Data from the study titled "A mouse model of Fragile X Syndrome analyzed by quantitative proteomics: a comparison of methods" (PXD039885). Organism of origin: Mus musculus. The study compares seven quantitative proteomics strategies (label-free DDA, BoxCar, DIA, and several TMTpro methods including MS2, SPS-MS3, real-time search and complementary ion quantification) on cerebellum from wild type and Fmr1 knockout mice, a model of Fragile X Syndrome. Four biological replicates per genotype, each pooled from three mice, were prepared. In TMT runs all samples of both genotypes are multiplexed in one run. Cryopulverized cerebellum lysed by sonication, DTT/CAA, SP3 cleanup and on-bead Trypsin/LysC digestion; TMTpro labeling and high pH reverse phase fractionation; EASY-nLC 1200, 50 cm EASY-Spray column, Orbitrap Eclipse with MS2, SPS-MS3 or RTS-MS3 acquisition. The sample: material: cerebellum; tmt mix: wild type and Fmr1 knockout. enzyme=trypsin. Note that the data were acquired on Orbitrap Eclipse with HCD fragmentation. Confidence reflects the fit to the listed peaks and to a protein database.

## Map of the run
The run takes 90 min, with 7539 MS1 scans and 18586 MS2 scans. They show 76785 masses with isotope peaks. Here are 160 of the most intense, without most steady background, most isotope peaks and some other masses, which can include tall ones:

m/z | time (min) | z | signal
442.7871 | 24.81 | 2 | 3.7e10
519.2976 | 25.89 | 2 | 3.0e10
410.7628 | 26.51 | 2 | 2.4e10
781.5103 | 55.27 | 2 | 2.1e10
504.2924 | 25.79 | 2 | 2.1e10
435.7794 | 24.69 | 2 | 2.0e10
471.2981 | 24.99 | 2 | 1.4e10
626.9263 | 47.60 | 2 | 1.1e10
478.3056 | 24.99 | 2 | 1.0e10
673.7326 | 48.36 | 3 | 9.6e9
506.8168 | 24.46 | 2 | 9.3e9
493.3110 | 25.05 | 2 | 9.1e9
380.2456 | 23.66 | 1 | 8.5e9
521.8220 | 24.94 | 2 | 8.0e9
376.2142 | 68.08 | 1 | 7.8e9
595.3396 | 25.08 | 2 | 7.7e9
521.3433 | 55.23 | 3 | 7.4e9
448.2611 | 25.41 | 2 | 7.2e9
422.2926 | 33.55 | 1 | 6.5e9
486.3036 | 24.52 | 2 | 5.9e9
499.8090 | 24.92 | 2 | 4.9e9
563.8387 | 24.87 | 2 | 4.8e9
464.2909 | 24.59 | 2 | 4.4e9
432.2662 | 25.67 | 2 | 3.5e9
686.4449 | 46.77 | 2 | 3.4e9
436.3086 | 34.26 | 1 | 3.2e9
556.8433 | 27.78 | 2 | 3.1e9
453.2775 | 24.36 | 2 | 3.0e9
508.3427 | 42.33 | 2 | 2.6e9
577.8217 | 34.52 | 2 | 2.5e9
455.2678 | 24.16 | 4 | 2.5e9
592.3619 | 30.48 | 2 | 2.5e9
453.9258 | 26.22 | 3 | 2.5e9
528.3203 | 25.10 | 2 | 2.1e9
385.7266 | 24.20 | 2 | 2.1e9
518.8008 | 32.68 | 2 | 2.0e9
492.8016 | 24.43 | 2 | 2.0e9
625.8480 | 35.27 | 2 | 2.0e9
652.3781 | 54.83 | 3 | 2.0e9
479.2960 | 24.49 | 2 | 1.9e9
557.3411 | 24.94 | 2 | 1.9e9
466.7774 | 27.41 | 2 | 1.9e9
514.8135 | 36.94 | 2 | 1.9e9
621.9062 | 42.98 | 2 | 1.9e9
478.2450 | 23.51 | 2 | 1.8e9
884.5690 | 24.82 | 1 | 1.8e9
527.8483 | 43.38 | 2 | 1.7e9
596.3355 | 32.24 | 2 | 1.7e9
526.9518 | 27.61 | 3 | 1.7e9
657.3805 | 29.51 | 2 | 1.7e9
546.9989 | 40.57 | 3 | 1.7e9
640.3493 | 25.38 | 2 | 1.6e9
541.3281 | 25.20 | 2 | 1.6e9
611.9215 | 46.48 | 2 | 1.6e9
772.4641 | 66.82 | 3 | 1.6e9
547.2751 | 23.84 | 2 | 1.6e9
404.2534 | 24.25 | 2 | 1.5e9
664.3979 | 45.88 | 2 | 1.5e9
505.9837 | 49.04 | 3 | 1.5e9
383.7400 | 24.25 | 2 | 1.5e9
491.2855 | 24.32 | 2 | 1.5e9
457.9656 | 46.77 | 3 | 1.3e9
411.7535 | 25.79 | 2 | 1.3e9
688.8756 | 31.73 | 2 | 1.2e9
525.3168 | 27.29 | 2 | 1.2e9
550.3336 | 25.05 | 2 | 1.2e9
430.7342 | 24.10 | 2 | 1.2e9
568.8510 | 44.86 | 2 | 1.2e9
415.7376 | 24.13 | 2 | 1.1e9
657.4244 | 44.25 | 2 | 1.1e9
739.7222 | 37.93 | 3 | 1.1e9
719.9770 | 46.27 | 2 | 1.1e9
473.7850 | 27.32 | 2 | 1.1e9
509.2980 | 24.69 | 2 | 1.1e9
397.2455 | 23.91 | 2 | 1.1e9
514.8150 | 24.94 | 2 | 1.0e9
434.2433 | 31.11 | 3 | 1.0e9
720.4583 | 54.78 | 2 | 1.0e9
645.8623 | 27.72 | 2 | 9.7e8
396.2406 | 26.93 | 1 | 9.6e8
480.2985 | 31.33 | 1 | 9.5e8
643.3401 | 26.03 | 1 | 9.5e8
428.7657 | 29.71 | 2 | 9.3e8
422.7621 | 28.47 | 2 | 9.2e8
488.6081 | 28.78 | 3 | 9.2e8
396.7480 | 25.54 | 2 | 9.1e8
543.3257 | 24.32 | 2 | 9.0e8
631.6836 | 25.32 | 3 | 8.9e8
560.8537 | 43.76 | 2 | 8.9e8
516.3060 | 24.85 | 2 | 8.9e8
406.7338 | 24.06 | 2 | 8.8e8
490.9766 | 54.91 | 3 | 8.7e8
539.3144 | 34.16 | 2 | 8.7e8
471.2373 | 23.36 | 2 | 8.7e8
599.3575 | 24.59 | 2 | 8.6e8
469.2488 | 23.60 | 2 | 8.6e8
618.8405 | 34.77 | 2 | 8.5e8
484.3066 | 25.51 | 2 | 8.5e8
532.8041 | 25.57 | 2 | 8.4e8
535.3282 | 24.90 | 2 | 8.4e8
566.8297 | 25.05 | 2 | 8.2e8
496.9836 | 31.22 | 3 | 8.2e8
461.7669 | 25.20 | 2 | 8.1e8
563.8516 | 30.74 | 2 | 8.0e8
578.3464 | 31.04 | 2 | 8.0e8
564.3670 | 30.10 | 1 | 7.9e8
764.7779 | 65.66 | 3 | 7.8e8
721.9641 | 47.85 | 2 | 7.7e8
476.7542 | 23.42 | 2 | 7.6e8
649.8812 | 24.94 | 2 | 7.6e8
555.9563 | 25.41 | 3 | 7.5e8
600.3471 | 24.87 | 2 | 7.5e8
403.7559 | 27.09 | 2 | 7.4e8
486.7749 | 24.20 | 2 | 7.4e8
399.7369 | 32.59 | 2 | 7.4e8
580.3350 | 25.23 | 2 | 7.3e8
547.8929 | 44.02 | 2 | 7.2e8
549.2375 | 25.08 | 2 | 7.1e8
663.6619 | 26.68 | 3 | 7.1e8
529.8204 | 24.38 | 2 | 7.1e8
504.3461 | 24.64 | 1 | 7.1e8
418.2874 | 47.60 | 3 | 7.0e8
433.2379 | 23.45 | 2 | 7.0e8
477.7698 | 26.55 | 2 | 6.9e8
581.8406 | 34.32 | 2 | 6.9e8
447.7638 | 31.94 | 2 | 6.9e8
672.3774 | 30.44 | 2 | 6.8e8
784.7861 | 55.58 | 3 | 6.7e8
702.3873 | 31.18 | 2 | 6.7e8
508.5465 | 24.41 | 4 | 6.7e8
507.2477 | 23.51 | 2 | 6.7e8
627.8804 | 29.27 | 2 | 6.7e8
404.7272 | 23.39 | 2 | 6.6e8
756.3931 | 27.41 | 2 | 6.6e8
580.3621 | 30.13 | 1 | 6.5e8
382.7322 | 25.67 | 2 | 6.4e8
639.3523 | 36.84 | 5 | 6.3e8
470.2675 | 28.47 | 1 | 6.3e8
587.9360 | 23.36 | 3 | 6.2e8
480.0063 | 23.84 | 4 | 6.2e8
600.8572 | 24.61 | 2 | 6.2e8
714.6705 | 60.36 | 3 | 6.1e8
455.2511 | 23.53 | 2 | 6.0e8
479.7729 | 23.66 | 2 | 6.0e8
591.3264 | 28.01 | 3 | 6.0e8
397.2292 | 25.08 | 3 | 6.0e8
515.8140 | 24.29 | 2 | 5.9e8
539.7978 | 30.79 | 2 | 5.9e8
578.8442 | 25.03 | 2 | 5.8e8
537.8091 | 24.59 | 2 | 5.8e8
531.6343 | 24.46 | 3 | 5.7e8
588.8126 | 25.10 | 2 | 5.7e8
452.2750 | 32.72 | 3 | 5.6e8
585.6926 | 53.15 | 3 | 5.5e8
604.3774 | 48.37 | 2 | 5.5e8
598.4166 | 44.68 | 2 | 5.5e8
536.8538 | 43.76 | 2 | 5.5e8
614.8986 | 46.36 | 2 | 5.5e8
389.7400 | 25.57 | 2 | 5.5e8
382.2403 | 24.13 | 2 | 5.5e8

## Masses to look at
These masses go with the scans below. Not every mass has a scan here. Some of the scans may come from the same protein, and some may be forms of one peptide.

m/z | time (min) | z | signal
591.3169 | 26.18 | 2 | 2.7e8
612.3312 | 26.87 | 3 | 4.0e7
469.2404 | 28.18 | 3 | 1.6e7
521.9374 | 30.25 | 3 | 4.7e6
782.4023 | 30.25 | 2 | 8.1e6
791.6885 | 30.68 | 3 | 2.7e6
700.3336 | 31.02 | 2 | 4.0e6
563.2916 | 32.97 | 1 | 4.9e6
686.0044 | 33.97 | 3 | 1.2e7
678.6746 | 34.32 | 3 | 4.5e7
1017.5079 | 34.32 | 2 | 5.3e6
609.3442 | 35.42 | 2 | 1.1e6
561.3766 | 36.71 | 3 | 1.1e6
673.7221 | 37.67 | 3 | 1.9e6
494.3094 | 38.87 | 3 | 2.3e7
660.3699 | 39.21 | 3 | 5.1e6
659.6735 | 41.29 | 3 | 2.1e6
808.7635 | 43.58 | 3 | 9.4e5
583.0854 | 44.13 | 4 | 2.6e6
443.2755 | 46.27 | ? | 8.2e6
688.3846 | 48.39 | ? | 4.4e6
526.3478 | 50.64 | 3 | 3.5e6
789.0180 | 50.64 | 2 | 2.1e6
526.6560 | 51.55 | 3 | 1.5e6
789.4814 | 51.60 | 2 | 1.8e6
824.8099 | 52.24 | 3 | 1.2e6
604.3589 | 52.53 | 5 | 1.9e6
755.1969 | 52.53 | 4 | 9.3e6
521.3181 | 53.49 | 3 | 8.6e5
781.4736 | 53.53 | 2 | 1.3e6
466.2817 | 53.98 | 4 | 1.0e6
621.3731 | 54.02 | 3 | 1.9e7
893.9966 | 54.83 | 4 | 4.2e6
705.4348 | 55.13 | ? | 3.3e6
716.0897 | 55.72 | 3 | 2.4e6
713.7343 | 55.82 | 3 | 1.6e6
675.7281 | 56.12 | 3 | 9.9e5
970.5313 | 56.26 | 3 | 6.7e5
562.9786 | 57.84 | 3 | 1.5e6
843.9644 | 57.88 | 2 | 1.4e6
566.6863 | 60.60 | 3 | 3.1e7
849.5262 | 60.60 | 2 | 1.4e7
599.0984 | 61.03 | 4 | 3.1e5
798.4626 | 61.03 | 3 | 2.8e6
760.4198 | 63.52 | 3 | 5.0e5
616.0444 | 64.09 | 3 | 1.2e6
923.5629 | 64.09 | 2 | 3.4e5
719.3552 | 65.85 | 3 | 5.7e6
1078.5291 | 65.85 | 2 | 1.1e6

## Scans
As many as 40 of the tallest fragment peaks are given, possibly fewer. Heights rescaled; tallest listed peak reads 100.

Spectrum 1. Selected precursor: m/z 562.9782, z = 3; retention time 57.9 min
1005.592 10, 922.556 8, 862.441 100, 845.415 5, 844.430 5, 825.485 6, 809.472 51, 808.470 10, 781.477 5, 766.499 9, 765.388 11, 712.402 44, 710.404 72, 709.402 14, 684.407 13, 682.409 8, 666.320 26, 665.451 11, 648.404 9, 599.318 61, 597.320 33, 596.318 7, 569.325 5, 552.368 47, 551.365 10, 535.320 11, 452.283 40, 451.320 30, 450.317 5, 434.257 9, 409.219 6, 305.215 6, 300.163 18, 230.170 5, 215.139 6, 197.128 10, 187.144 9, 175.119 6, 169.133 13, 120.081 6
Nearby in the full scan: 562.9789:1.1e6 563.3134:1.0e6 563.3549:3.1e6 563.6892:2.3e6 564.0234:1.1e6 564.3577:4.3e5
ID: [TMTpro]-FM[Oxidation]ILPVGAESFR - secure
Annotated peaks: 120.081 [imm. F], 169.133 [internal PV-CO], 175.119 [y1], 197.128 [internal PV], 305.215 [tag ion], 409.219 [y3], 452.283 [b1], 535.320 [b2-CH4SO], 599.318 [b2], 648.404 [b3-CH4SO], 666.320 [y6], 684.407 [a3], 712.402 [b3], 765.388 [y7], 825.485 [b4], 844.430 [y8-H2O], 845.415 [y8-NH3], 862.441 [y8]

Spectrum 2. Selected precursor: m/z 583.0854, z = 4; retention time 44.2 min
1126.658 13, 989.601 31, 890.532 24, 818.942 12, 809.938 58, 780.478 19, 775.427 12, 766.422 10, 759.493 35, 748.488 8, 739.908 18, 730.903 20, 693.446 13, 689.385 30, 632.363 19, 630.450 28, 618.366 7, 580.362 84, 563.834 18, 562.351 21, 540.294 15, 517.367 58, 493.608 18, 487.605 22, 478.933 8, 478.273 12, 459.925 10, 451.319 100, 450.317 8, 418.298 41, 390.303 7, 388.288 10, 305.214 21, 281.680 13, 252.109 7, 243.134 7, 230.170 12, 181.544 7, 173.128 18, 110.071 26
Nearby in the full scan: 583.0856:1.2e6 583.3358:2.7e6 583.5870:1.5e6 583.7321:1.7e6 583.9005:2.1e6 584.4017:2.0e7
ID: [TMTpro]-LVLEMVHHNTASLEK[TMTpro] - secure
Annotated peaks: 110.071 [imm. H], 243.134 [internal LE], 252.109 [internal HN], 281.680 [y2-H2O++], 305.214 [tag ion], 390.303 [a1], 418.298 [b1], 451.319 [y1], 459.925 [b9+++], 493.608 [b10+++], 517.367 [b2], 562.351 [y2-H2O], 563.834 [b7++], 580.362 [y2], 630.450 [b3], 632.363 [b8++], 689.385 [b9++], 693.446 [y3], 730.903 [b10-H2O++], 739.908 [b10++], 759.493 [b4], 766.422 [b11-H2O++], 775.427 [b11++], 780.478 [y4], 809.938 [b12-H2O++], 818.942 [b12++], 890.532 [b5], 989.601 [b6], 1126.658 [b7]

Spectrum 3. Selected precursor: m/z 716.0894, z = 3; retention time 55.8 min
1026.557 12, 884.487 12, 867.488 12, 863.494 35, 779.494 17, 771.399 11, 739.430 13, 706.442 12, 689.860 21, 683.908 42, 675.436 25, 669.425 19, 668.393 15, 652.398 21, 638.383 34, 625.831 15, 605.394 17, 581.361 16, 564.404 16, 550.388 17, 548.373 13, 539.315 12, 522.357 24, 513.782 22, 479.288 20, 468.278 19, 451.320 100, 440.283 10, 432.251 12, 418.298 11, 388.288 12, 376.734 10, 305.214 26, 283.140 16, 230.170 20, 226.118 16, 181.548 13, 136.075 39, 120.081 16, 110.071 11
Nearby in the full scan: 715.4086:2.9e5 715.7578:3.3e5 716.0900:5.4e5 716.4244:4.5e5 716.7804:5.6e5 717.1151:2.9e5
ID: [TMTpro]-YALSQQQLLQFAK[TMTpro] - secure
Annotated peaks: 120.081 [imm. F], 136.075 [imm. Y], 305.214 [tag ion], 440.283 [a1], 451.320 [y1], 468.278 [b1], 522.357 [y2], 539.315 [b2], 652.398 [b3], 669.425 [y3], 739.430 [b4], 867.488 [b5]

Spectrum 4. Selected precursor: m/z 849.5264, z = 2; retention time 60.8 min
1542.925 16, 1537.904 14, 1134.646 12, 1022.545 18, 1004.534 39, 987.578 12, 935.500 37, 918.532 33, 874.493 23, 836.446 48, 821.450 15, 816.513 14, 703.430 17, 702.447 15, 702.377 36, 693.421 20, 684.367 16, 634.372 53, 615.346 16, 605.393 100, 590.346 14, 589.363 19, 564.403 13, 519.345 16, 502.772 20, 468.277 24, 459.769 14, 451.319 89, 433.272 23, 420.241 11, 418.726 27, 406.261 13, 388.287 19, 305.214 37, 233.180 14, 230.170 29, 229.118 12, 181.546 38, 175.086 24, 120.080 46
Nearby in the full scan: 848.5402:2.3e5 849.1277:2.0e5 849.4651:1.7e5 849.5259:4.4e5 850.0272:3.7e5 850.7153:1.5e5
ID: [TMTpro]-QGVLGDLFLK[TMTpro] - secure
Annotated peaks: 120.080 [imm. F], 305.214 [tag ion], 433.272 [b1], 451.319 [y1], 564.403 [y2], 589.363 [b3], 702.447 [b4], 874.493 [b6], 987.578 [b7], 1134.646 [b8]

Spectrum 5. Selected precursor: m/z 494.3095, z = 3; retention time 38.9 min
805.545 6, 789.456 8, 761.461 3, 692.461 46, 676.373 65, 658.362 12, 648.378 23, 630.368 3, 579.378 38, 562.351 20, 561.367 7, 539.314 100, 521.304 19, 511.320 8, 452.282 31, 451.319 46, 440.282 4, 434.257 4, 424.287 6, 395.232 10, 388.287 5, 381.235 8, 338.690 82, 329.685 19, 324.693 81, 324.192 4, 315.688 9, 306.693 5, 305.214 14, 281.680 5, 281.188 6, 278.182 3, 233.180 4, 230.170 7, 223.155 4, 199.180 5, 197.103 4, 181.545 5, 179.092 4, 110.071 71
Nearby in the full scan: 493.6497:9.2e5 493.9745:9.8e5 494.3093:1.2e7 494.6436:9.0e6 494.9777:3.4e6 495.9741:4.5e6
ID: [TMTpro]-FSHILQK[TMTpro] - secure
Annotated peaks: 110.071 [imm. H], 281.680 [y2-NH3++], 305.214 [tag ion], 329.685 [b3-H2O++], 338.690 [b3++], 395.232 [b4++], 424.287 [a1], 451.319 [y1], 452.282 [b1], 511.320 [a2], 521.304 [b2-H2O], 539.314 [b2], 561.367 [y2-H2O], 562.351 [y2-NH3], 579.378 [y2], 648.378 [a3], 658.362 [b3-H2O], 676.373 [b3], 692.461 [y3], 761.461 [a4], 789.456 [b4], 805.545 [y4]

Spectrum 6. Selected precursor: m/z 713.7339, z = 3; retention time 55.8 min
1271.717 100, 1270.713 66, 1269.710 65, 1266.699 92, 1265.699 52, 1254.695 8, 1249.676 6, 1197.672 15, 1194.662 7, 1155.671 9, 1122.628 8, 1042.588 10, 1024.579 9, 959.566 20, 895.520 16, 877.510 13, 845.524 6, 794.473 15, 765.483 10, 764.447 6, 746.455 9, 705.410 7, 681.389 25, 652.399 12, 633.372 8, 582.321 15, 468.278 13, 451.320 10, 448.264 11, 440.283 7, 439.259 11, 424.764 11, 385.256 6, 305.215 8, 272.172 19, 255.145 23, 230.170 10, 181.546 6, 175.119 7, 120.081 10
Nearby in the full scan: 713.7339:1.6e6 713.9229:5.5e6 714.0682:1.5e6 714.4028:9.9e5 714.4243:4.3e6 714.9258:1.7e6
ID: [TMTpro]-FSLLTASSSITEM[Oxidation]K[TMTpro] - uncertain
Annotated peaks: 120.081 [imm. F], 305.215 [tag ion], 451.320 [y1], 652.399 [b3], 764.447 [y4-CH4SO], 765.483 [b4]
Probably mixed in: [TMTpro]-YNVITFLPR (2+, m/z 713.92): 175.119 [y1], 272.172 [y2], 385.256 [y3], 582.321 [b2], 633.372 [y5], 681.389 [b3], 746.455 [y6], 794.473 [b4], 845.524 [y7], 895.520 [b5], 959.566 [y8], 1042.588 [b6], 1155.671 [b7]

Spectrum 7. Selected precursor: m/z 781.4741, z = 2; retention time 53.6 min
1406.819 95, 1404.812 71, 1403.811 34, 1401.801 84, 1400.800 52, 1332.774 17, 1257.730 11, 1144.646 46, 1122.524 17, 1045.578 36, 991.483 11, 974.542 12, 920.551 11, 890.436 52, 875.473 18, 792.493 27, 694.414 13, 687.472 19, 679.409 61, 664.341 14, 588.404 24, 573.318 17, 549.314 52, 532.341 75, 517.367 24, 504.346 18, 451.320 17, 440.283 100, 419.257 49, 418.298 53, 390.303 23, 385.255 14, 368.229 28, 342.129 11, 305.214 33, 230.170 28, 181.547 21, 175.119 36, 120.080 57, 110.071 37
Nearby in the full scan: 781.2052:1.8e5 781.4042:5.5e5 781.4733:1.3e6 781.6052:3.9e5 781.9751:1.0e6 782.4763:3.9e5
ID: [TMTpro]-LVAVAQSGFPLR - secure
Annotated peaks: 120.080 [imm. F], 175.119 [y1], 305.214 [tag ion], 368.229 [y3-NH3], 385.255 [y3], 390.303 [a1], 418.298 [b1], 517.367 [b2], 588.404 [b3], 687.472 [b4], 875.473 [y8], 974.542 [y9], 1045.578 [y10], 1144.646 [y11]

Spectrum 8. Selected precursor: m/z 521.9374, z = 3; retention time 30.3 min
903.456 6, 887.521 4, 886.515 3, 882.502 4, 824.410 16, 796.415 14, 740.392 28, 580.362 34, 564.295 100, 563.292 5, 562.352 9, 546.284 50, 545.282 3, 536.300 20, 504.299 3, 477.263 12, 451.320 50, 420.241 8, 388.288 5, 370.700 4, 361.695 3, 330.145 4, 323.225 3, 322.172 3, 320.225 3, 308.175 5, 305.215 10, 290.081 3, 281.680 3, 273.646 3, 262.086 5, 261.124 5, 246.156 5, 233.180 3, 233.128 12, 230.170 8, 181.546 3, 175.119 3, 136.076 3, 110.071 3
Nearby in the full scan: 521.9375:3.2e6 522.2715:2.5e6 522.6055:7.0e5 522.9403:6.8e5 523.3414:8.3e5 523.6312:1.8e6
ID: [TMTpro]-DGSPYC[Carbamidomethyl]EK[TMTpro] - secure
Annotated peaks: 136.076 [imm. Y], 233.128 [internal PY-CO], 261.124 [internal PY], 262.086 [internal C[Carbamidomethyl]E-CO], 281.680 [y2-H2O++], 290.081 [internal C[Carbamidomethyl]E], 305.215 [tag ion], 361.695 [y3-H2O++], 370.700 [y3++], 420.241 [b1], 451.320 [y1], 477.263 [b2], 536.300 [a3], 546.284 [b3-H2O], 562.352 [y2-H2O], 564.295 [b3], 580.362 [y2], 740.392 [y3], 796.415 [a5], 824.410 [b5], 903.456 [y4]

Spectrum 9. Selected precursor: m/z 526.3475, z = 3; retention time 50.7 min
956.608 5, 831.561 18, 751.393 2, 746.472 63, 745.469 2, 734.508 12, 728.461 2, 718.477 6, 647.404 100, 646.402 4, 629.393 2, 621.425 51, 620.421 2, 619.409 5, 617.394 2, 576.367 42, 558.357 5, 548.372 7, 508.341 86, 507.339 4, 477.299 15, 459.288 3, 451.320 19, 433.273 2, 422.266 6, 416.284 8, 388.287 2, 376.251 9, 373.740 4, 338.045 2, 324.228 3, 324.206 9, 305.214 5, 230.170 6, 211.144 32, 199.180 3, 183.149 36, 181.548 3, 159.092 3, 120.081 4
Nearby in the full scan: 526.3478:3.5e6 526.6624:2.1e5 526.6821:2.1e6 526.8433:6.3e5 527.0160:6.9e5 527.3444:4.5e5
ID: [TMTpro]-ATVAVPLIGK[TMTpro] - secure
Annotated peaks: 183.149 [internal PL-CO], 211.144 [internal PL], 305.214 [tag ion], 324.228 [internal PLI], 376.251 [b1], 416.284 [y5++], 451.320 [y1], 459.288 [b2-H2O], 477.299 [b2], 508.341 [y2], 548.372 [a3], 558.357 [b3-H2O], 576.367 [b3], 619.409 [a4], 621.425 [y3], 629.393 [b4-H2O], 647.404 [b4], 718.477 [a5], 728.461 [b5-H2O], 734.508 [y4], 746.472 [b5], 831.561 [y5], 956.608 [b7]

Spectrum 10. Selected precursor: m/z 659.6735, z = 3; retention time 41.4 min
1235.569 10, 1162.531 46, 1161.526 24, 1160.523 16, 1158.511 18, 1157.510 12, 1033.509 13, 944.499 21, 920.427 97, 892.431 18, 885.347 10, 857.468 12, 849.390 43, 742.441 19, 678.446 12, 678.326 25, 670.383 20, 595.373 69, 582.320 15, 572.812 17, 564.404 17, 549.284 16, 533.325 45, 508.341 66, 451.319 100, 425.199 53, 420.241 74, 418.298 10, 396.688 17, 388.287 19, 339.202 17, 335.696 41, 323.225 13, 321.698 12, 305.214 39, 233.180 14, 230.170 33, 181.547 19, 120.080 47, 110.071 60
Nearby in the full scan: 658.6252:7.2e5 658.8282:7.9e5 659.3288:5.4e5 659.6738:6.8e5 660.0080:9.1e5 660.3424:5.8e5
ID: [TMTpro]-DEENGAISDFSGK[TMTpro] - secure
Annotated peaks: 120.080 [imm. F], 305.214 [tag ion], 420.241 [b1], 451.319 [y1], 508.341 [y2], 549.284 [b2], 595.373 [y3], 678.326 [b3], 742.441 [y4], 849.390 [b5], 857.468 [y5], 892.431 [a6], 920.427 [b6], 944.499 [y6], 1033.509 [b7], 1235.569 [b9]

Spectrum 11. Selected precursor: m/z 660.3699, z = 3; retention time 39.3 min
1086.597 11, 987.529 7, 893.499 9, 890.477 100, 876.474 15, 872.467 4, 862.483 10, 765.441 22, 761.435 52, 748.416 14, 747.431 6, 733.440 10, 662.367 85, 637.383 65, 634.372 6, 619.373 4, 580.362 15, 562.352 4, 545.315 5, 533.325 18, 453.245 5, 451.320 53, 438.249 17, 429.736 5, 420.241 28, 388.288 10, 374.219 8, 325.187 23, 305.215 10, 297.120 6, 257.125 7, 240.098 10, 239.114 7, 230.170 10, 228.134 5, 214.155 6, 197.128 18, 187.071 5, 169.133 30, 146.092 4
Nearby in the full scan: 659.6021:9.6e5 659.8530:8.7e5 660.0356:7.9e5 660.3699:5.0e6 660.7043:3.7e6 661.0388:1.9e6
ID: [TMTpro]-DIEVEPVQQGEK[TMTpro] - secure
Annotated peaks: 169.133 [internal PV-CO], 187.071 [internal GE], 197.128 [internal PV], 228.134 [internal VQ], 257.125 [internal QQ], 305.215 [tag ion], 325.187 [internal PVQ], 374.219 [y4-H2O++], 420.241 [b1], 438.249 [y5-H2O++], 451.320 [y1], 453.245 [internal PVQQ], 533.325 [b2], 545.315 [y7++], 562.352 [y2-H2O], 580.362 [y2], 619.373 [y3-H2O], 634.372 [a3], 637.383 [y3], 662.367 [b3], 733.440 [a4], 747.431 [y4-H2O], 748.416 [y4-NH3], 761.435 [b4], 765.441 [y4], 862.483 [a5], 872.467 [b5-H2O], 876.474 [y5-NH3], 890.477 [b5], 893.499 [y5], 987.529 [b6], 1086.597 [b7]

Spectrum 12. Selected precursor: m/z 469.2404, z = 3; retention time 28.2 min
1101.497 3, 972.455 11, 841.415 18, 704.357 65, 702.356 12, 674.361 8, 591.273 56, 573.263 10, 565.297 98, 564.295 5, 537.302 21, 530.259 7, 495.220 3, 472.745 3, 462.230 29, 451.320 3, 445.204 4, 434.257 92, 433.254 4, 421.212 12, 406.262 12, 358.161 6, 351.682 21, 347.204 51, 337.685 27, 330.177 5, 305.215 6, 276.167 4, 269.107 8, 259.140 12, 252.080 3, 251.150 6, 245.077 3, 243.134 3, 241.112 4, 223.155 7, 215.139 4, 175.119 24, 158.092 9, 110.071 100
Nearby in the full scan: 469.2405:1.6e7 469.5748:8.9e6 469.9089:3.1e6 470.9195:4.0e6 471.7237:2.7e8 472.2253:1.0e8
ID: [TMTpro]-EMHLEDATR - secure
Annotated peaks: 110.071 [imm. H], 158.092 [y1-NH3], 175.119 [y1], 215.139 [internal LE-CO], 223.155 [internal HL-CO], 241.112 [internal MH-CO], 243.134 [internal LE], 245.077 [internal ED], 251.150 [internal HL], 259.140 [y2-NH3], 269.107 [internal MH], 276.167 [y2], 305.215 [tag ion], 330.177 [y3-NH3], 347.204 [y3], 351.682 [b3++], 358.161 [internal LED], 406.262 [a1], 421.212 [y7++], 434.257 [b1], 445.204 [y4-NH3], 462.230 [y4], 472.745 [b5++], 495.220 [internal HLED], 530.259 [b6++], 537.302 [a2], 565.297 [b2], 573.263 [y5-H2O], 591.273 [y5], 674.361 [a3], 702.356 [b3], 704.357 [y6], 841.415 [y7], 972.455 [y8]

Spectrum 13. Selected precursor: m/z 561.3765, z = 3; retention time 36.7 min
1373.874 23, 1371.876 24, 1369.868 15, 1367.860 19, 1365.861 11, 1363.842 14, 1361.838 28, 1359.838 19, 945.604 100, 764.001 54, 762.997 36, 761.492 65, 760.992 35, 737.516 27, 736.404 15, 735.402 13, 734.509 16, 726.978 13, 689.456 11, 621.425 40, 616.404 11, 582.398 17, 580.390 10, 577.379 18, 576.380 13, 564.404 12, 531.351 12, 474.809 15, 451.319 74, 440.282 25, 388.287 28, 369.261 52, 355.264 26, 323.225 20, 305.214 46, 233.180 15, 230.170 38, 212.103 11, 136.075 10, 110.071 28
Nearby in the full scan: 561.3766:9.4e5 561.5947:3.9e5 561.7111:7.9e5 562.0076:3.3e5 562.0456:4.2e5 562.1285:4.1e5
ID: [TMTpro]-K[TMTpro]PNLGLK[TMTpro] - secure
Annotated peaks: 305.214 [tag ion], 369.261 [b1++], 451.319 [y1], 474.809 [b3++], 531.351 [b4++], 564.404 [y2], 616.404 [b6++], 621.425 [y3], 734.509 [y4], 737.516 [b1], 945.604 [y6]

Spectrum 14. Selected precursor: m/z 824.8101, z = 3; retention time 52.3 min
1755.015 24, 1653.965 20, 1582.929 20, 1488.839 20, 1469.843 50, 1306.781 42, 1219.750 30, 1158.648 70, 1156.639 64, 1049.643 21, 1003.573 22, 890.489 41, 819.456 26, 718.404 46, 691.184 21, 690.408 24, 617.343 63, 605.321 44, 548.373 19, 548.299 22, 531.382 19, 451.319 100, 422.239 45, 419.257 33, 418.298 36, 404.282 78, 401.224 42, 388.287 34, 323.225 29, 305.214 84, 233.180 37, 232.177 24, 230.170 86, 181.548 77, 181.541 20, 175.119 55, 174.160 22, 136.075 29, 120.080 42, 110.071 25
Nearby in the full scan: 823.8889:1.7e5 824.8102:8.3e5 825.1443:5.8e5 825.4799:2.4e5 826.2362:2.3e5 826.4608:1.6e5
ID: [TMTpro]-NEGITALYSGLK[TMTpro]PTMIR - secure
Annotated peaks: 136.075 [imm. Y], 175.119 [y1], 305.214 [tag ion], 419.257 [b1], 548.299 [b2], 605.321 [b3], 617.343 [y5], 690.408 [a4], 718.404 [b4], 819.456 [b5], 890.489 [b6], 1003.573 [b7], 1049.643 [y6], 1219.750 [y8], 1306.781 [y9], 1469.843 [y10], 1582.929 [y11], 1653.965 [y12], 1755.015 [y13]

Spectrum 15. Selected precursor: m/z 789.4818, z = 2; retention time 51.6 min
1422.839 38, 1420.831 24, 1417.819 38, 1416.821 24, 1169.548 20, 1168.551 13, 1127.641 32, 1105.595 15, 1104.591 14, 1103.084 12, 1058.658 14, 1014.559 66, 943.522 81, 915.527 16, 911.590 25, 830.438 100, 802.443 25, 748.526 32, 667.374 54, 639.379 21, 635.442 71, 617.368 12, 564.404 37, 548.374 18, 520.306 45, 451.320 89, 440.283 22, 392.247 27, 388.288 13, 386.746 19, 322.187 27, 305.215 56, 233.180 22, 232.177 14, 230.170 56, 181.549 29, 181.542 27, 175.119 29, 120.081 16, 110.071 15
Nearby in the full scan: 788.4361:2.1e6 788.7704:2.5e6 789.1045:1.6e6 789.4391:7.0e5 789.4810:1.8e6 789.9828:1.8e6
ID: [TMTpro]-SQFYIALK[TMTpro] - secure
Annotated peaks: 120.081 [imm. F], 305.215 [tag ion], 392.247 [b1], 451.320 [y1], 520.306 [b2], 564.404 [y2], 635.442 [y3], 639.379 [a3], 667.374 [b3], 748.526 [y4], 802.443 [a4], 830.438 [b4], 911.590 [y5], 915.527 [a5], 943.522 [b5], 1014.559 [b6], 1058.658 [y6], 1127.641 [b7]

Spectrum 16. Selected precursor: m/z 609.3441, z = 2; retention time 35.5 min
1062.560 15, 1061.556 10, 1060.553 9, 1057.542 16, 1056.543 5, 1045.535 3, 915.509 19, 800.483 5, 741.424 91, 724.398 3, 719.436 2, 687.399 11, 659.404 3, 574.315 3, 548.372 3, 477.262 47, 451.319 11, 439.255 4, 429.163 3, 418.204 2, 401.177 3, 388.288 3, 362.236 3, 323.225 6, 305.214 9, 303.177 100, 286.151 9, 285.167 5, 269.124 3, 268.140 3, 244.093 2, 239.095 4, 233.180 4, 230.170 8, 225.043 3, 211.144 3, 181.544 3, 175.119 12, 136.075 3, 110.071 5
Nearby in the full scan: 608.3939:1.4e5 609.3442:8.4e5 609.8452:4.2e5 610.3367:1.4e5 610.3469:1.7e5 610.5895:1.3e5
ID: [TMTpro]-GDPLLDQR - secure
Annotated peaks: 175.119 [y1], 211.144 [internal PL], 244.093 [internal DQ], 285.167 [y2-H2O], 286.151 [y2-NH3], 303.177 [y2], 305.214 [tag ion], 362.236 [b1], 401.177 [y3-NH3], 418.204 [y3], 439.255 [internal DPLL], 477.262 [b2], 574.315 [b3], 659.404 [a4], 687.399 [b4], 724.398 [y6-NH3], 741.424 [y6], 800.483 [b5], 915.509 [b6]

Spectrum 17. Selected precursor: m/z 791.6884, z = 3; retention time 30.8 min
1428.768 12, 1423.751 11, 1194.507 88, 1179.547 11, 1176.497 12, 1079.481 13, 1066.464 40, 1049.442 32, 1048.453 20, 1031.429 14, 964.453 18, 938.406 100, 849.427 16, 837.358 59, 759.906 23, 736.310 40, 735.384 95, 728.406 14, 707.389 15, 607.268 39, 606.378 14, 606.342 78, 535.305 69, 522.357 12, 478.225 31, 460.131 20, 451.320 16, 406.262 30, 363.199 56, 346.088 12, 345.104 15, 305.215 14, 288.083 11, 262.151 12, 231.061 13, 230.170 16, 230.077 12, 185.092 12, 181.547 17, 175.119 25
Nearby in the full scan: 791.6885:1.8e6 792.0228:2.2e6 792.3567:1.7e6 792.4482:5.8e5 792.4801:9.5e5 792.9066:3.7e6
ID: [TMTpro]-TEAEGGDDDLQTTEEDTSR - secure
Annotated peaks: 175.119 [y1], 230.077 [internal GGD], 231.061 [internal DD], 262.151 [y2], 288.083 [internal GDD], 305.215 [tag ion], 345.104 [internal GGDD], 346.088 [internal DDD], 363.199 [y3], 406.262 [b1], 478.225 [y4], 535.305 [b2], 606.342 [b3], 607.268 [y5], 707.389 [a4], 735.384 [b4], 736.310 [y6], 837.358 [y7], 849.427 [b6], 938.406 [y8], 964.453 [b7], 1048.453 [y9-H2O], 1049.442 [y9-NH3], 1066.464 [y9], 1079.481 [b8], 1176.497 [b9-H2O], 1179.547 [y10], 1194.507 [b9]

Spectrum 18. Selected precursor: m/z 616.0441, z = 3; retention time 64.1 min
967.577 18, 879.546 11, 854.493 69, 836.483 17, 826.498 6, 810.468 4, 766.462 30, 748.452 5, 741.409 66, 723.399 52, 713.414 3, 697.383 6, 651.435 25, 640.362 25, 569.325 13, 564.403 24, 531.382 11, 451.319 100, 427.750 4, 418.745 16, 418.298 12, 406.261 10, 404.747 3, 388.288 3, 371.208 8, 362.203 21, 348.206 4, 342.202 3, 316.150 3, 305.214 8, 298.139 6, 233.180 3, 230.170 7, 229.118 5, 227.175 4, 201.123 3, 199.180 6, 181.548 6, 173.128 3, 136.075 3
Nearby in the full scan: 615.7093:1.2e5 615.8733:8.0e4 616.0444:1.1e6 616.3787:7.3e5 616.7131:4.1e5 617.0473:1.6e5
ID: [TMTpro]-TYATLILDSIK[TMTpro] - secure
Annotated peaks: 136.075 [imm. Y], 173.128 [internal SI-CO], 199.180 [internal LI-CO], 201.123 [internal SI], 227.175 [internal LI], 229.118 [internal LD], 298.139 [internal LDS-H2O], 305.214 [tag ion], 316.150 [internal LDS], 342.202 [internal ILD], 406.261 [b1], 451.319 [y1], 564.403 [y2], 569.325 [b2], 640.362 [b3], 651.435 [y3], 713.414 [a4], 723.399 [b4-H2O], 741.409 [b4], 748.452 [y4-H2O], 766.462 [y4], 826.498 [a5], 836.483 [b5-H2O], 854.493 [b5], 879.546 [y5], 967.577 [b6]

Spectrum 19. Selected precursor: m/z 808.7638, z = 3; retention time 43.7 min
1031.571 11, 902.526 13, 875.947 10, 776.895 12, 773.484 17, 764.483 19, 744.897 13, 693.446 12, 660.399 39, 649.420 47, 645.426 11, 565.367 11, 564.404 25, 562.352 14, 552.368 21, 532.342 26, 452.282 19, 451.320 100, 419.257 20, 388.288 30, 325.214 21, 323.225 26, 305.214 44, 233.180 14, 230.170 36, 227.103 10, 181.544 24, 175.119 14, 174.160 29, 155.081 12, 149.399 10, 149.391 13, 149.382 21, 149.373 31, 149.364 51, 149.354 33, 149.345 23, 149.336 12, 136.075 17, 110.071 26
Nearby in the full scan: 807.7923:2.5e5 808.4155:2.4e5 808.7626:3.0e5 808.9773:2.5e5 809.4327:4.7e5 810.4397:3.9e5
ID: [TMTpro]-NLQLEEEEQNEAELK[TMTpro] - secure
Annotated peaks: 305.214 [tag ion], 419.257 [b1], 451.320 [y1], 532.342 [b2], 564.404 [y2], 660.399 [b3], 693.446 [y3], 764.483 [y4], 773.484 [b4], 902.526 [b5], 1031.571 [b6]

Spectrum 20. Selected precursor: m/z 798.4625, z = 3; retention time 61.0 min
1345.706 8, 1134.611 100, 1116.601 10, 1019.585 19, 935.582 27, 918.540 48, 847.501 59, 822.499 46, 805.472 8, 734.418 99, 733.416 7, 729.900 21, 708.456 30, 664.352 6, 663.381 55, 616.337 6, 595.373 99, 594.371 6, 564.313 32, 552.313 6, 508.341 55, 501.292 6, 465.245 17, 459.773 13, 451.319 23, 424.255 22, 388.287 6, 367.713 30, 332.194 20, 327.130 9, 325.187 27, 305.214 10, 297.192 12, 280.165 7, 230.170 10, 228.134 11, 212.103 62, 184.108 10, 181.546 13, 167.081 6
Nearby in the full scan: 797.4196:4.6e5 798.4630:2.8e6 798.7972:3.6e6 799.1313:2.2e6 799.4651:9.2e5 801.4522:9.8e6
ID: [TMTpro]-C[Carbamidomethyl]VVALATDPNILNLSGK[TMTpro] - secure
Annotated peaks: 184.108 [internal PN-CO], 212.103 [internal PN], 228.134 [internal NI], 305.214 [tag ion], 325.187 [internal PNI], 327.130 [internal DPN], 451.319 [y1], 465.245 [b1], 508.341 [y2], 552.313 [internal PNILN], 564.313 [b2], 595.373 [y3], 663.381 [b3], 708.456 [y4], 734.418 [b4], 805.472 [y5-NH3], 822.499 [y5], 847.501 [b5], 918.540 [b6], 935.582 [y6], 1019.585 [b7], 1116.601 [b8-H2O], 1134.611 [b8], 1345.706 [b10]

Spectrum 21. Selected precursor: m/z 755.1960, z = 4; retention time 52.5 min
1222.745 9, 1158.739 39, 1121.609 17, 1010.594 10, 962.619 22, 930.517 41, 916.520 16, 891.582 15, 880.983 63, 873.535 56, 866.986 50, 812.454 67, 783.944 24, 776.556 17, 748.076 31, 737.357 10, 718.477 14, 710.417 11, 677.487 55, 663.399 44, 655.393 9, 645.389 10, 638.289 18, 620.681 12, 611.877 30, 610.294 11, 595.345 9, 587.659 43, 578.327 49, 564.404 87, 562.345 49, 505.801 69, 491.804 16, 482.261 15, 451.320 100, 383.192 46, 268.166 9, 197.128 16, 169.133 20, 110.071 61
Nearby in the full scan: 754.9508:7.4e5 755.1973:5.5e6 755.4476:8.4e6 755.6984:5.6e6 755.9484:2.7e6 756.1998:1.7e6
ID: [TMTpro]-SGLTPLHLVSQEGHVPVADVLIK[TMTpro] - secure
Annotated peaks: 110.071 [imm. H], 169.133 [internal VP-CO], 197.128 [internal VP], 268.166 [internal PVA], 383.192 [internal PVAD], 451.320 [y1], 482.261 [internal PVADV], 505.801 [b7++], 564.404 [y2], 587.659 [b14+++], 595.345 [internal PVADVL], 611.877 [b9++], 620.681 [b15+++], 645.389 [b4-H2O], 655.393 [b10++], 663.399 [b4], 677.487 [y3], 710.417 [b11-H2O++], 748.076 [b19+++], 776.556 [y4], 783.944 [b12++], 812.454 [b13++], 873.535 [b6], 880.983 [b14++], 891.582 [y5], 930.517 [b15++], 962.619 [y6], 1010.594 [b7], 1121.609 [b19++], 1158.739 [y8], 1222.745 [b9]

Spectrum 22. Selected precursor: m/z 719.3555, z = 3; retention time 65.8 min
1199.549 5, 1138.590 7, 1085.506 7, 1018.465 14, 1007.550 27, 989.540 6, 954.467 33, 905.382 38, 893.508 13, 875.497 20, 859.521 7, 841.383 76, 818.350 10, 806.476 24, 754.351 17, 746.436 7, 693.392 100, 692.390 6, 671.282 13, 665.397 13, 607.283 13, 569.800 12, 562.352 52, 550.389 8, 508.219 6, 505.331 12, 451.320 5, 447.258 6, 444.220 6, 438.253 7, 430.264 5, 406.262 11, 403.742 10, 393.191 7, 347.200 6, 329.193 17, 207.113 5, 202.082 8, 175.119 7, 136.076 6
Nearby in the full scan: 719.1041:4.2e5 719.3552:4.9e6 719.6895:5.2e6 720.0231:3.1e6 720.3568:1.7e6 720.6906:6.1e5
ID: [TMTpro]-TVGMLSNMISFYDM[Oxidation]AR - secure
Annotated peaks: 136.076 [imm. Y], 175.119 [y1], 202.082 [internal SN], 329.193 [y3-CH4SO], 393.191 [y3], 406.262 [b1], 444.220 [y4-CH4SO], 505.331 [b2], 508.219 [y4], 562.352 [b3], 607.283 [y5-CH4SO], 665.397 [a4], 671.282 [y5], 693.392 [b4], 754.351 [y6-CH4SO], 806.476 [b5], 818.350 [y6], 841.383 [y7-CH4SO], 875.497 [b6-H2O], 893.508 [b6], 905.382 [y7], 954.467 [y8-CH4SO], 989.540 [b7-H2O], 1007.550 [b7], 1018.465 [y8], 1085.506 [y9-CH4SO], 1138.590 [b8], 1199.549 [y10-CH4SO]

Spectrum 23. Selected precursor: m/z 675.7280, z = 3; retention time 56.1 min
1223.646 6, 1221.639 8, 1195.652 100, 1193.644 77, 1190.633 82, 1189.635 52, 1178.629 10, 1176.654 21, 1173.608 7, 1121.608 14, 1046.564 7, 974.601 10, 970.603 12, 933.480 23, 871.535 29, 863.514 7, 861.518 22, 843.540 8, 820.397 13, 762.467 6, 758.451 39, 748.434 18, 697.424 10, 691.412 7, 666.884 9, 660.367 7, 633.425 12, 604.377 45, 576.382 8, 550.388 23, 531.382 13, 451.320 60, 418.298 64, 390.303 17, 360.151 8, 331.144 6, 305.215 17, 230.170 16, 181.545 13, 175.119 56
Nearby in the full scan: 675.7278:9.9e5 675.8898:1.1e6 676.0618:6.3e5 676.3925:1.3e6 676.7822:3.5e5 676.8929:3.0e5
ID: [TMTpro]-LWPGLVQTEM[Oxidation]VK[TMTpro] - secure
Annotated peaks: 305.215 [tag ion], 390.303 [a1], 418.298 [b1], 451.320 [y1], 550.388 [y2], 576.382 [a2], 604.377 [b2], 633.425 [y3-CH4SO], 697.424 [y3], 758.451 [b4], 762.467 [y4-CH4SO], 843.540 [a5], 863.514 [y5-CH4SO], 871.535 [b5], 970.603 [b6]

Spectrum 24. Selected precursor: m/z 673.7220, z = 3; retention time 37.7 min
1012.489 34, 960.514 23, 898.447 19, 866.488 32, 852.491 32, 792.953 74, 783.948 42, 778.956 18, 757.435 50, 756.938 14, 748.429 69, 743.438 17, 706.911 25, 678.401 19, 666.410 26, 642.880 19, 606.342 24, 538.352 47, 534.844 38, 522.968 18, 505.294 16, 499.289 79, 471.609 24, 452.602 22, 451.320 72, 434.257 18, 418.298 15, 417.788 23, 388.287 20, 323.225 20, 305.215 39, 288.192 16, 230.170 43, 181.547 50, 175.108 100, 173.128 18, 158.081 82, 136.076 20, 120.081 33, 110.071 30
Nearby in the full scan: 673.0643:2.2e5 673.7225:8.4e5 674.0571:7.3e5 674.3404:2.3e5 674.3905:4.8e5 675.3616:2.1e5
ID: no peptide assigned

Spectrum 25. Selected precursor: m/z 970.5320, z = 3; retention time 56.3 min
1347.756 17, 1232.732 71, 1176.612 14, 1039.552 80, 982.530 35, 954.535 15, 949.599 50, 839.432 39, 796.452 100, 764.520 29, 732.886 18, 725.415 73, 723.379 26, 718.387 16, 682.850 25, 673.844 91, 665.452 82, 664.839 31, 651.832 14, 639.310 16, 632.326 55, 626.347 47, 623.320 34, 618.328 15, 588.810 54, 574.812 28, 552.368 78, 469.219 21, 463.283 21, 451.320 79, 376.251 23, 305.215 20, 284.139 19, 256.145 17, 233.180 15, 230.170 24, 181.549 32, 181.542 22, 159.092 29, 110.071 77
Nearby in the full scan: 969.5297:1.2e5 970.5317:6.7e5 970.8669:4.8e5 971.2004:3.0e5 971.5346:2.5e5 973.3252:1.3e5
ID: [TMTpro]-ASYVAWGHSTVVDPWGQVLTK[TMTpro] - secure
Annotated peaks: 110.071 [imm. H], 159.092 [imm. W], 256.145 [internal PW-CO], 284.139 [internal PW], 305.215 [tag ion], 376.251 [b1], 451.320 [y1], 463.283 [b2], 469.219 [internal PWGQ], 552.368 [y2], 588.810 [b8++], 623.320 [b9-H2O++], 626.347 [b3], 632.326 [b9++], 665.452 [y3], 673.844 [b10-H2O++], 682.850 [b10++], 723.379 [b11-H2O++], 725.415 [b4], 764.520 [y4], 796.452 [b5], 839.432 [b13++], 949.599 [y6], 954.535 [a6], 982.530 [b6], 1039.552 [b7], 1176.612 [b8], 1232.732 [y8], 1347.756 [y9]

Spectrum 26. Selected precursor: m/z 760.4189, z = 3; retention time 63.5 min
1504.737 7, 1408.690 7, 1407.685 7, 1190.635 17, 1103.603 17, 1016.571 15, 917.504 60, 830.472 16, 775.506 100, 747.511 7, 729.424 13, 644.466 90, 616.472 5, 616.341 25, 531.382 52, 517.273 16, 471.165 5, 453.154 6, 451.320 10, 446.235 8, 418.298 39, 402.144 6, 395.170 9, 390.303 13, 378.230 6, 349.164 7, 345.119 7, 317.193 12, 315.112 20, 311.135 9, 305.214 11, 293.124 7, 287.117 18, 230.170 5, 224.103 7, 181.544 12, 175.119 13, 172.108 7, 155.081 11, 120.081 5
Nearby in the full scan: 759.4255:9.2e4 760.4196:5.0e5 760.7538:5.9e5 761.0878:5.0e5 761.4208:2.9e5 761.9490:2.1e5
ID: [TMTpro]-IILMPGC[Carbamidomethyl]SSVSTLVAEAAR - secure
Annotated peaks: 155.081 [internal PG], 175.119 [y1], 305.214 [tag ion], 315.112 [internal PGC[Carbamidomethyl]], 317.193 [y3], 390.303 [a1], 402.144 [internal PGC[Carbamidomethyl]S], 418.298 [b1], 446.235 [y4], 517.273 [y5], 531.382 [b2], 616.341 [y6], 616.472 [a3], 644.466 [b3], 729.424 [y7], 747.511 [a4], 775.506 [b4], 830.472 [y8], 917.504 [y9], 1016.571 [y10], 1103.603 [y11], 1190.635 [y12], 1407.685 [y14], 1408.690 [y14 13C], 1504.737 [y15]

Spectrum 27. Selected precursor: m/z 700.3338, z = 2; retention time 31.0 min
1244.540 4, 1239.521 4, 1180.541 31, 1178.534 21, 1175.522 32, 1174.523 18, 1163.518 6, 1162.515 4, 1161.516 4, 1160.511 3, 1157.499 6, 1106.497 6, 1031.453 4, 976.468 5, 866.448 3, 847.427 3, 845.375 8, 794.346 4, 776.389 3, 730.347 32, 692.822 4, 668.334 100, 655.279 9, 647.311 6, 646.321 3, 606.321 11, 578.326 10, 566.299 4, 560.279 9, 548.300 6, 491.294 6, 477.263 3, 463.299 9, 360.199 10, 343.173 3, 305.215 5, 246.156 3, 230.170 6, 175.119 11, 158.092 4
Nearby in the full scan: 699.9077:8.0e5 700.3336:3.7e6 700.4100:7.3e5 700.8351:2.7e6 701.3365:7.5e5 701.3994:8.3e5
ID: [TMTpro]-WDM[Oxidation]SAENAR - secure
Annotated peaks: 158.092 [y1-NH3], 175.119 [y1], 246.156 [y2], 305.215 [tag ion], 343.173 [y3-NH3], 360.199 [y3], 463.299 [a1], 491.294 [b1], 560.279 [y5], 578.326 [a2], 606.321 [b2], 647.311 [y6], 668.334 [parent-CH4SO++], 730.347 [y7-CH4SO], 776.389 [b4-CH4SO], 794.346 [y7], 845.375 [y8-CH4SO], 847.427 [b5-CH4SO], 976.468 [b6-CH4SO]

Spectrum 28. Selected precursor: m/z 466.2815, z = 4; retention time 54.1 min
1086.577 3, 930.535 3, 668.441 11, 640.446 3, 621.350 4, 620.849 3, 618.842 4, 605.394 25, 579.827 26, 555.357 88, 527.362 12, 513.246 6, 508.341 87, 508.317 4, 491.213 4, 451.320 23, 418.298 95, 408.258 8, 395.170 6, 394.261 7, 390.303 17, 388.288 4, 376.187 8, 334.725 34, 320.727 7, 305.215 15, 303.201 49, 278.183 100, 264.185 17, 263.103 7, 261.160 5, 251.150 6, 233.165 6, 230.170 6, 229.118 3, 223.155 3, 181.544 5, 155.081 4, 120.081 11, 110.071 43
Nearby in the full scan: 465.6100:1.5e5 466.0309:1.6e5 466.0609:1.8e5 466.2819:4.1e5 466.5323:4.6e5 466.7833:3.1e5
ID: [TMTpro]-IHLFDIDVPGK[TMTpro] - secure
Annotated peaks: 110.071 [imm. H], 120.081 [imm. F], 155.081 [internal PG], 223.155 [internal HL-CO], 229.118 [internal DI], 233.165 [internal LF-CO], 251.150 [internal HL], 261.160 [internal LF], 263.103 [internal FD], 278.183 [b2++], 303.201 [y3++], 305.215 [tag ion], 334.725 [b3++], 376.187 [internal LFD], 390.303 [a1], 408.258 [b4++], 418.298 [b1], 451.320 [y1], 491.213 [internal FDID], 508.341 [y2], 513.246 [internal HLFD], 527.362 [a2], 555.357 [b2], 579.827 [b7++], 605.394 [y3], 640.446 [a3], 668.441 [b3], 930.535 [b5]

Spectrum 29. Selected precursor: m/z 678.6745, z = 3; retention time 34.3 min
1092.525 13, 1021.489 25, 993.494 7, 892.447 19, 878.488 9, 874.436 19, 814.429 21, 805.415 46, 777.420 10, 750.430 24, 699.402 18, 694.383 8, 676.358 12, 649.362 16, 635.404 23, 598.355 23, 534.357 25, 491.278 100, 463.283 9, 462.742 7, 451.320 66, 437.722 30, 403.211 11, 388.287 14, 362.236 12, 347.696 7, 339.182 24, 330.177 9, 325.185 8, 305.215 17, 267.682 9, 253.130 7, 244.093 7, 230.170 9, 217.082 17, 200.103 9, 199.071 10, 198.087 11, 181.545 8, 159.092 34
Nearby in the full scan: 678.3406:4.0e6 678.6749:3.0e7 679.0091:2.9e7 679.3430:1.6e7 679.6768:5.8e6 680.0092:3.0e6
ID: [TMTpro]-GEWQSEAQDTM[Oxidation]K[TMTpro] - secure
Annotated peaks: 159.092 [imm. W], 199.071 [internal SE-H2O], 200.103 [internal AQ], 217.082 [internal SE], 244.093 [internal QD], 305.215 [tag ion], 362.236 [b1], 451.320 [y1], 462.742 [y5-H2O++], 463.283 [a2], 491.278 [b2], 534.357 [y2-CH4SO], 598.355 [y2], 635.404 [y3-CH4SO], 649.362 [a3], 699.402 [y3], 750.430 [y4-CH4SO], 777.420 [a4], 805.415 [b4], 814.429 [y4], 874.436 [b5-H2O], 878.488 [y5-CH4SO], 892.447 [b5], 993.494 [a6], 1021.489 [b6], 1092.525 [b7]

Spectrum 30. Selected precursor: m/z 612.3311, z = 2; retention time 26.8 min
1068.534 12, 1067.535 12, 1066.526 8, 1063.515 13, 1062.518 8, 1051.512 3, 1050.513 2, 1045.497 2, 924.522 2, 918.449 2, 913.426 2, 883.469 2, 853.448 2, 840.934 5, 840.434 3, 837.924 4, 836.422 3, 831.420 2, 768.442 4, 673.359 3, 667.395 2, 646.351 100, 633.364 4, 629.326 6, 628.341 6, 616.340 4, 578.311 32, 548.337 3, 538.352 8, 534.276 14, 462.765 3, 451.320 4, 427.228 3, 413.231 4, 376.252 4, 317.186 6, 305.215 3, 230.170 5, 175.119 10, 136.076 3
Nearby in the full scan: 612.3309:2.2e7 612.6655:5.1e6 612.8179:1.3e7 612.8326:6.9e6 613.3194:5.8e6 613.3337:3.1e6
ID: [TMTpro]-ASDPSSSLR - probable
Annotated peaks: 175.119 [y1], 305.215 [tag ion], 376.252 [b1], 578.311 [b3], 628.341 [y6-H2O], 629.326 [y6-NH3], 646.351 [y6], 831.420 [b6-H2O], 918.449 [b7-H2O]
Probably mixed in: [TMTpro]-RGDGYVDTESK[TMTpro] (3+, m/z 612.33): 451.320 [y1], 538.352 [y2], 633.364 [b3], 667.395 [y3], 768.442 [y4], 853.448 [b5], 883.469 [y5]

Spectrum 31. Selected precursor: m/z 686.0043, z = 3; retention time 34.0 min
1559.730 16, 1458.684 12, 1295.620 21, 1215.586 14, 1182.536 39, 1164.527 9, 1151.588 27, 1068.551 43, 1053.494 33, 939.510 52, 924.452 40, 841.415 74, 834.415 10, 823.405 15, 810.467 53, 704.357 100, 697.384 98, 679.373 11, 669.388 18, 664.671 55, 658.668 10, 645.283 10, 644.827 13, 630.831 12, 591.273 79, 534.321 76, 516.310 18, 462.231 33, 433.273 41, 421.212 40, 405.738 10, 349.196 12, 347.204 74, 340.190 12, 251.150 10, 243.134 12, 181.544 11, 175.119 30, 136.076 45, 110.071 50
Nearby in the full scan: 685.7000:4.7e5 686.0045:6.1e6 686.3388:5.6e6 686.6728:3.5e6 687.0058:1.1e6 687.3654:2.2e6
Against scan 12, the neutral mass is about 650.29 Da heavier. Recurring here: scan 12's y1, y3, y4, y5, y6, y7 and y7++. Shifted by that mass: that scan's b2 to 1215.586 (b7 here).
ID: [TMTpro]-QTYLEEM[Oxidation]HLEDATR - secure
Annotated peaks: 110.071 [imm. H], 136.076 [imm. Y], 175.119 [y1], 243.134 [internal LE], 251.150 [internal HL], 347.204 [y3], 421.212 [y7++], 433.273 [b1], 462.231 [y4], 516.310 [b2-H2O], 534.321 [b2], 591.273 [y5], 664.671 [parent-CH4SO+++], 669.388 [a3], 679.373 [b3-H2O], 697.384 [b3], 704.357 [y6], 810.467 [b4], 823.405 [y7-H2O], 841.415 [y7], 924.452 [y8-CH4SO], 939.510 [b5], 1053.494 [y9-CH4SO], 1068.551 [b6], 1151.588 [b7-CH4SO], 1182.536 [y10-CH4SO], 1215.586 [b7], 1295.620 [y11-CH4SO], 1458.684 [y12-CH4SO], 1559.730 [y13-CH4SO]

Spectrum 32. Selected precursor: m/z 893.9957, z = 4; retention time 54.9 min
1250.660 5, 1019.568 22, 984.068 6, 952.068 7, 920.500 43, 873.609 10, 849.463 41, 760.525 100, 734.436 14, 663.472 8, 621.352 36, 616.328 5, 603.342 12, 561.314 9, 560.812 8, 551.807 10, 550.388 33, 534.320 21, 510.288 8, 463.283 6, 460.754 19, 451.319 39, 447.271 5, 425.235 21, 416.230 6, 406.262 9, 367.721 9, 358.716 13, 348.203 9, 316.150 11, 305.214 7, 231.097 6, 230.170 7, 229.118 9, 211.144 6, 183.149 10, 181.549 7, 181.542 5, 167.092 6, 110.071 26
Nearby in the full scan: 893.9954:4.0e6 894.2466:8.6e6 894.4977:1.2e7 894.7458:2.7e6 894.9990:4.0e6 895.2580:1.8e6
ID: [TMTpro]-TGASIDAVTESGLTPLHVASFM[Oxidation]GHLPIVK[TMTpro] - probable
Annotated peaks: 110.071 [imm. H], 183.149 [internal PL-CO], 211.144 [internal PL], 229.118 [internal ID], 231.097 [internal TE], 305.214 [tag ion], 316.150 [internal SID], 348.203 [internal PLH], 406.262 [b1], 447.271 [internal PLHV], 451.319 [y1], 463.283 [b2], 534.320 [b3], 550.388 [y2], 603.342 [b4-H2O], 621.352 [b4], 663.472 [y3], 734.436 [b5], 760.525 [y4], 849.463 [b6], 873.609 [y5], 920.500 [b7], 1019.568 [b8]

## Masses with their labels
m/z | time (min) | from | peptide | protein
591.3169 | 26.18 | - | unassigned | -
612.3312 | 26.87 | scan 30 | [TMTpro]-ASDPSSSLR | Reps1
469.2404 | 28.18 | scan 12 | [TMTpro]-EMHLEDATR | Arhgef33
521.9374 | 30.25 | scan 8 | [TMTpro]-DGSPYC[Carbamidomethyl]EK[TMTpro] | Ablim1
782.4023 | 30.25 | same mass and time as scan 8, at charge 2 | [TMTpro]-DGSPYC[Carbamidomethyl]EK[TMTpro] | Ablim1
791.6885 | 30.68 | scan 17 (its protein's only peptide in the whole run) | [TMTpro]-TEAEGGDDDLQTTEEDTSR | Spred1 (rests on one peptide)
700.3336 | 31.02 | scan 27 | [TMTpro]-WDM[Oxidation]SAENAR | Baz1b
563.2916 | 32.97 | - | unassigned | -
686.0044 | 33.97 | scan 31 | [TMTpro]-QTYLEEM[Oxidation]HLEDATR | Arhgef33
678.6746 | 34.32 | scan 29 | [TMTpro]-GEWQSEAQDTM[Oxidation]K[TMTpro] | Gabbr1
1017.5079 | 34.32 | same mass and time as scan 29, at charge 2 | [TMTpro]-GEWQSEAQDTM[Oxidation]K[TMTpro] | Gabbr1
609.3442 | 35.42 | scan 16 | [TMTpro]-GDPLLDQR | Snrnp200
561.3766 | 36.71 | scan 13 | [TMTpro]-K[TMTpro]PNLGLK[TMTpro] | Baz1b
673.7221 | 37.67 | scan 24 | unassigned | -
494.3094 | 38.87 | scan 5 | [TMTpro]-FSHILQK[TMTpro] | Arfgef2 (or a close relative)
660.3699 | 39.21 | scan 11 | [TMTpro]-DIEVEPVQQGEK[TMTpro] | Rock1
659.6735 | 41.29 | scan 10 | [TMTpro]-DEENGAISDFSGK[TMTpro] | Sacs
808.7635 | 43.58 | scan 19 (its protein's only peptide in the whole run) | [TMTpro]-NLQLEEEEQNEAELK[TMTpro] | Nub1 (rests on one peptide)
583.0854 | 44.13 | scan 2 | [TMTpro]-LVLEMVHHNTASLEK[TMTpro] | Baz1b
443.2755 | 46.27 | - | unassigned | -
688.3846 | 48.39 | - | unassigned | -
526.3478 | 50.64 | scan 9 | [TMTpro]-ATVAVPLIGK[TMTpro] | Derl1
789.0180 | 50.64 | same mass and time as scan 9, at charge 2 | [TMTpro]-ATVAVPLIGK[TMTpro] | Derl1
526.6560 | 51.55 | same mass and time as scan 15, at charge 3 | [TMTpro]-SQFYIALK[TMTpro] | Reps1
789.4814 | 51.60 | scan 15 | [TMTpro]-SQFYIALK[TMTpro] | Reps1
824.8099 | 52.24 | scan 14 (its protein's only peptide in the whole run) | [TMTpro]-NEGITALYSGLK[TMTpro]PTMIR | Slc25a15 (rests on one peptide)
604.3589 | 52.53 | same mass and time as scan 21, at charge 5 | [TMTpro]-SGLTPLHLVSQEGHVPVADVLIK[TMTpro] | Ank1
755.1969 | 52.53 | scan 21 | [TMTpro]-SGLTPLHLVSQEGHVPVADVLIK[TMTpro] | Ank1
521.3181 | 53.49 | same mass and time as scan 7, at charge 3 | [TMTpro]-LVAVAQSGFPLR | Reps1
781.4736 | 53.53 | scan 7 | [TMTpro]-LVAVAQSGFPLR | Reps1
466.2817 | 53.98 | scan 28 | [TMTpro]-IHLFDIDVPGK[TMTpro] | Nit2
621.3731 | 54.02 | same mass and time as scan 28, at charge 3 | [TMTpro]-IHLFDIDVPGK[TMTpro] | Nit2
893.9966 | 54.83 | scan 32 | [TMTpro]-TGASIDAVTESGLTPLHVASFM[Oxidation]GHLPIVK[TMTpro] | Ank1
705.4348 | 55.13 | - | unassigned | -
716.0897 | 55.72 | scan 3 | [TMTpro]-YALSQQQLLQFAK[TMTpro] | Sacs
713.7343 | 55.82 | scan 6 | [TMTpro]-FSLLTASSSITEM[Oxidation]K[TMTpro] (uncertain) | Arfgef2, if the peptide is right
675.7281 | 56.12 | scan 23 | [TMTpro]-LWPGLVQTEM[Oxidation]VK[TMTpro] | Dhrs1
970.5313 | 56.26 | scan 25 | [TMTpro]-ASYVAWGHSTVVDPWGQVLTK[TMTpro] | Nit2
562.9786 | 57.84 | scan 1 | [TMTpro]-FM[Oxidation]ILPVGAESFR | Eno2
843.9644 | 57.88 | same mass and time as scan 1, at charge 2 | [TMTpro]-FM[Oxidation]ILPVGAESFR | Eno2
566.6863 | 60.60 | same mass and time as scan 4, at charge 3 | [TMTpro]-QGVLGDLFLK[TMTpro] | Arhgef33
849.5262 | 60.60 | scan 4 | [TMTpro]-QGVLGDLFLK[TMTpro] | Arhgef33
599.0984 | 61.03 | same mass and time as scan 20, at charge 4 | [TMTpro]-C[Carbamidomethyl]VVALATDPNILNLSGK[TMTpro] | Dhrs1
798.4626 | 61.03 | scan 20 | [TMTpro]-C[Carbamidomethyl]VVALATDPNILNLSGK[TMTpro] | Dhrs1
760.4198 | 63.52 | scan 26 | [TMTpro]-IILMPGC[Carbamidomethyl]SSVSTLVAEAAR | Gabbr1
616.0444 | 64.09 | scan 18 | [TMTpro]-TYATLILDSIK[TMTpro] | Sacs
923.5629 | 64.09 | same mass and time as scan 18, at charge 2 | [TMTpro]-TYATLILDSIK[TMTpro] | Sacs
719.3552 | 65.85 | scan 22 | [TMTpro]-TVGMLSNMISFYDM[Oxidation]AR | Atp6v1a
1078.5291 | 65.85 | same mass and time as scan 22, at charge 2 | [TMTpro]-TVGMLSNMISFYDM[Oxidation]AR | Atp6v1a

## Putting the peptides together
- Scans 2, 13 and 27: 3 peptides of Tyrosine-protein kinase BAZ1B (Baz1b, Q9Z277). These scans cover residues 87-101, 1037-1043 and 1178-1186 of its 1479 residues.
- Scans 3, 10 and 18: 3 peptides of Sacsin (Sacs, Q9JLC8). These scans cover residues 430-442, 503-513 and 3595-3607 of its 4582 residues.
- Scans 4, 12 and 31: 3 peptides of Rho guanine nucleotide exchange factor 33 (Arhgef33, Q8BW86). These scans cover residues 345-354 and 783-796 of its 850 residues.
- Scans 7, 15 and 30: 3 peptides of RalBP1-associated Eps domain-containing protein 1 (Reps1, O54916). These scans cover residues 67-86 and 660-668 of its 795 residues.
- Scans 20 and 23: 2 peptides of Dehydrogenase/reductase SDR family member 1 (Dhrs1, Q99L04). These scans cover residues 191-202 and 235-251 of its 313 residues.
- Scans 21 and 32: 2 peptides of Ankyrin-1 (Ank1, Q02357). These scans cover residues 389-417 and 663-685 of its 1862 residues.
- Scans 25 and 28: 2 peptides of Omega-amidase NIT2 (Nit2, Q9JHW2). These scans cover residues 113-123 and 214-234 of its 276 residues.
- Scans 26 and 29: 2 peptides of Gamma-aminobutyric acid type B receptor subunit 1 (Gabbr1, Q9WV18). These scans cover residues 239-257 and 863-874 of its 960 residues.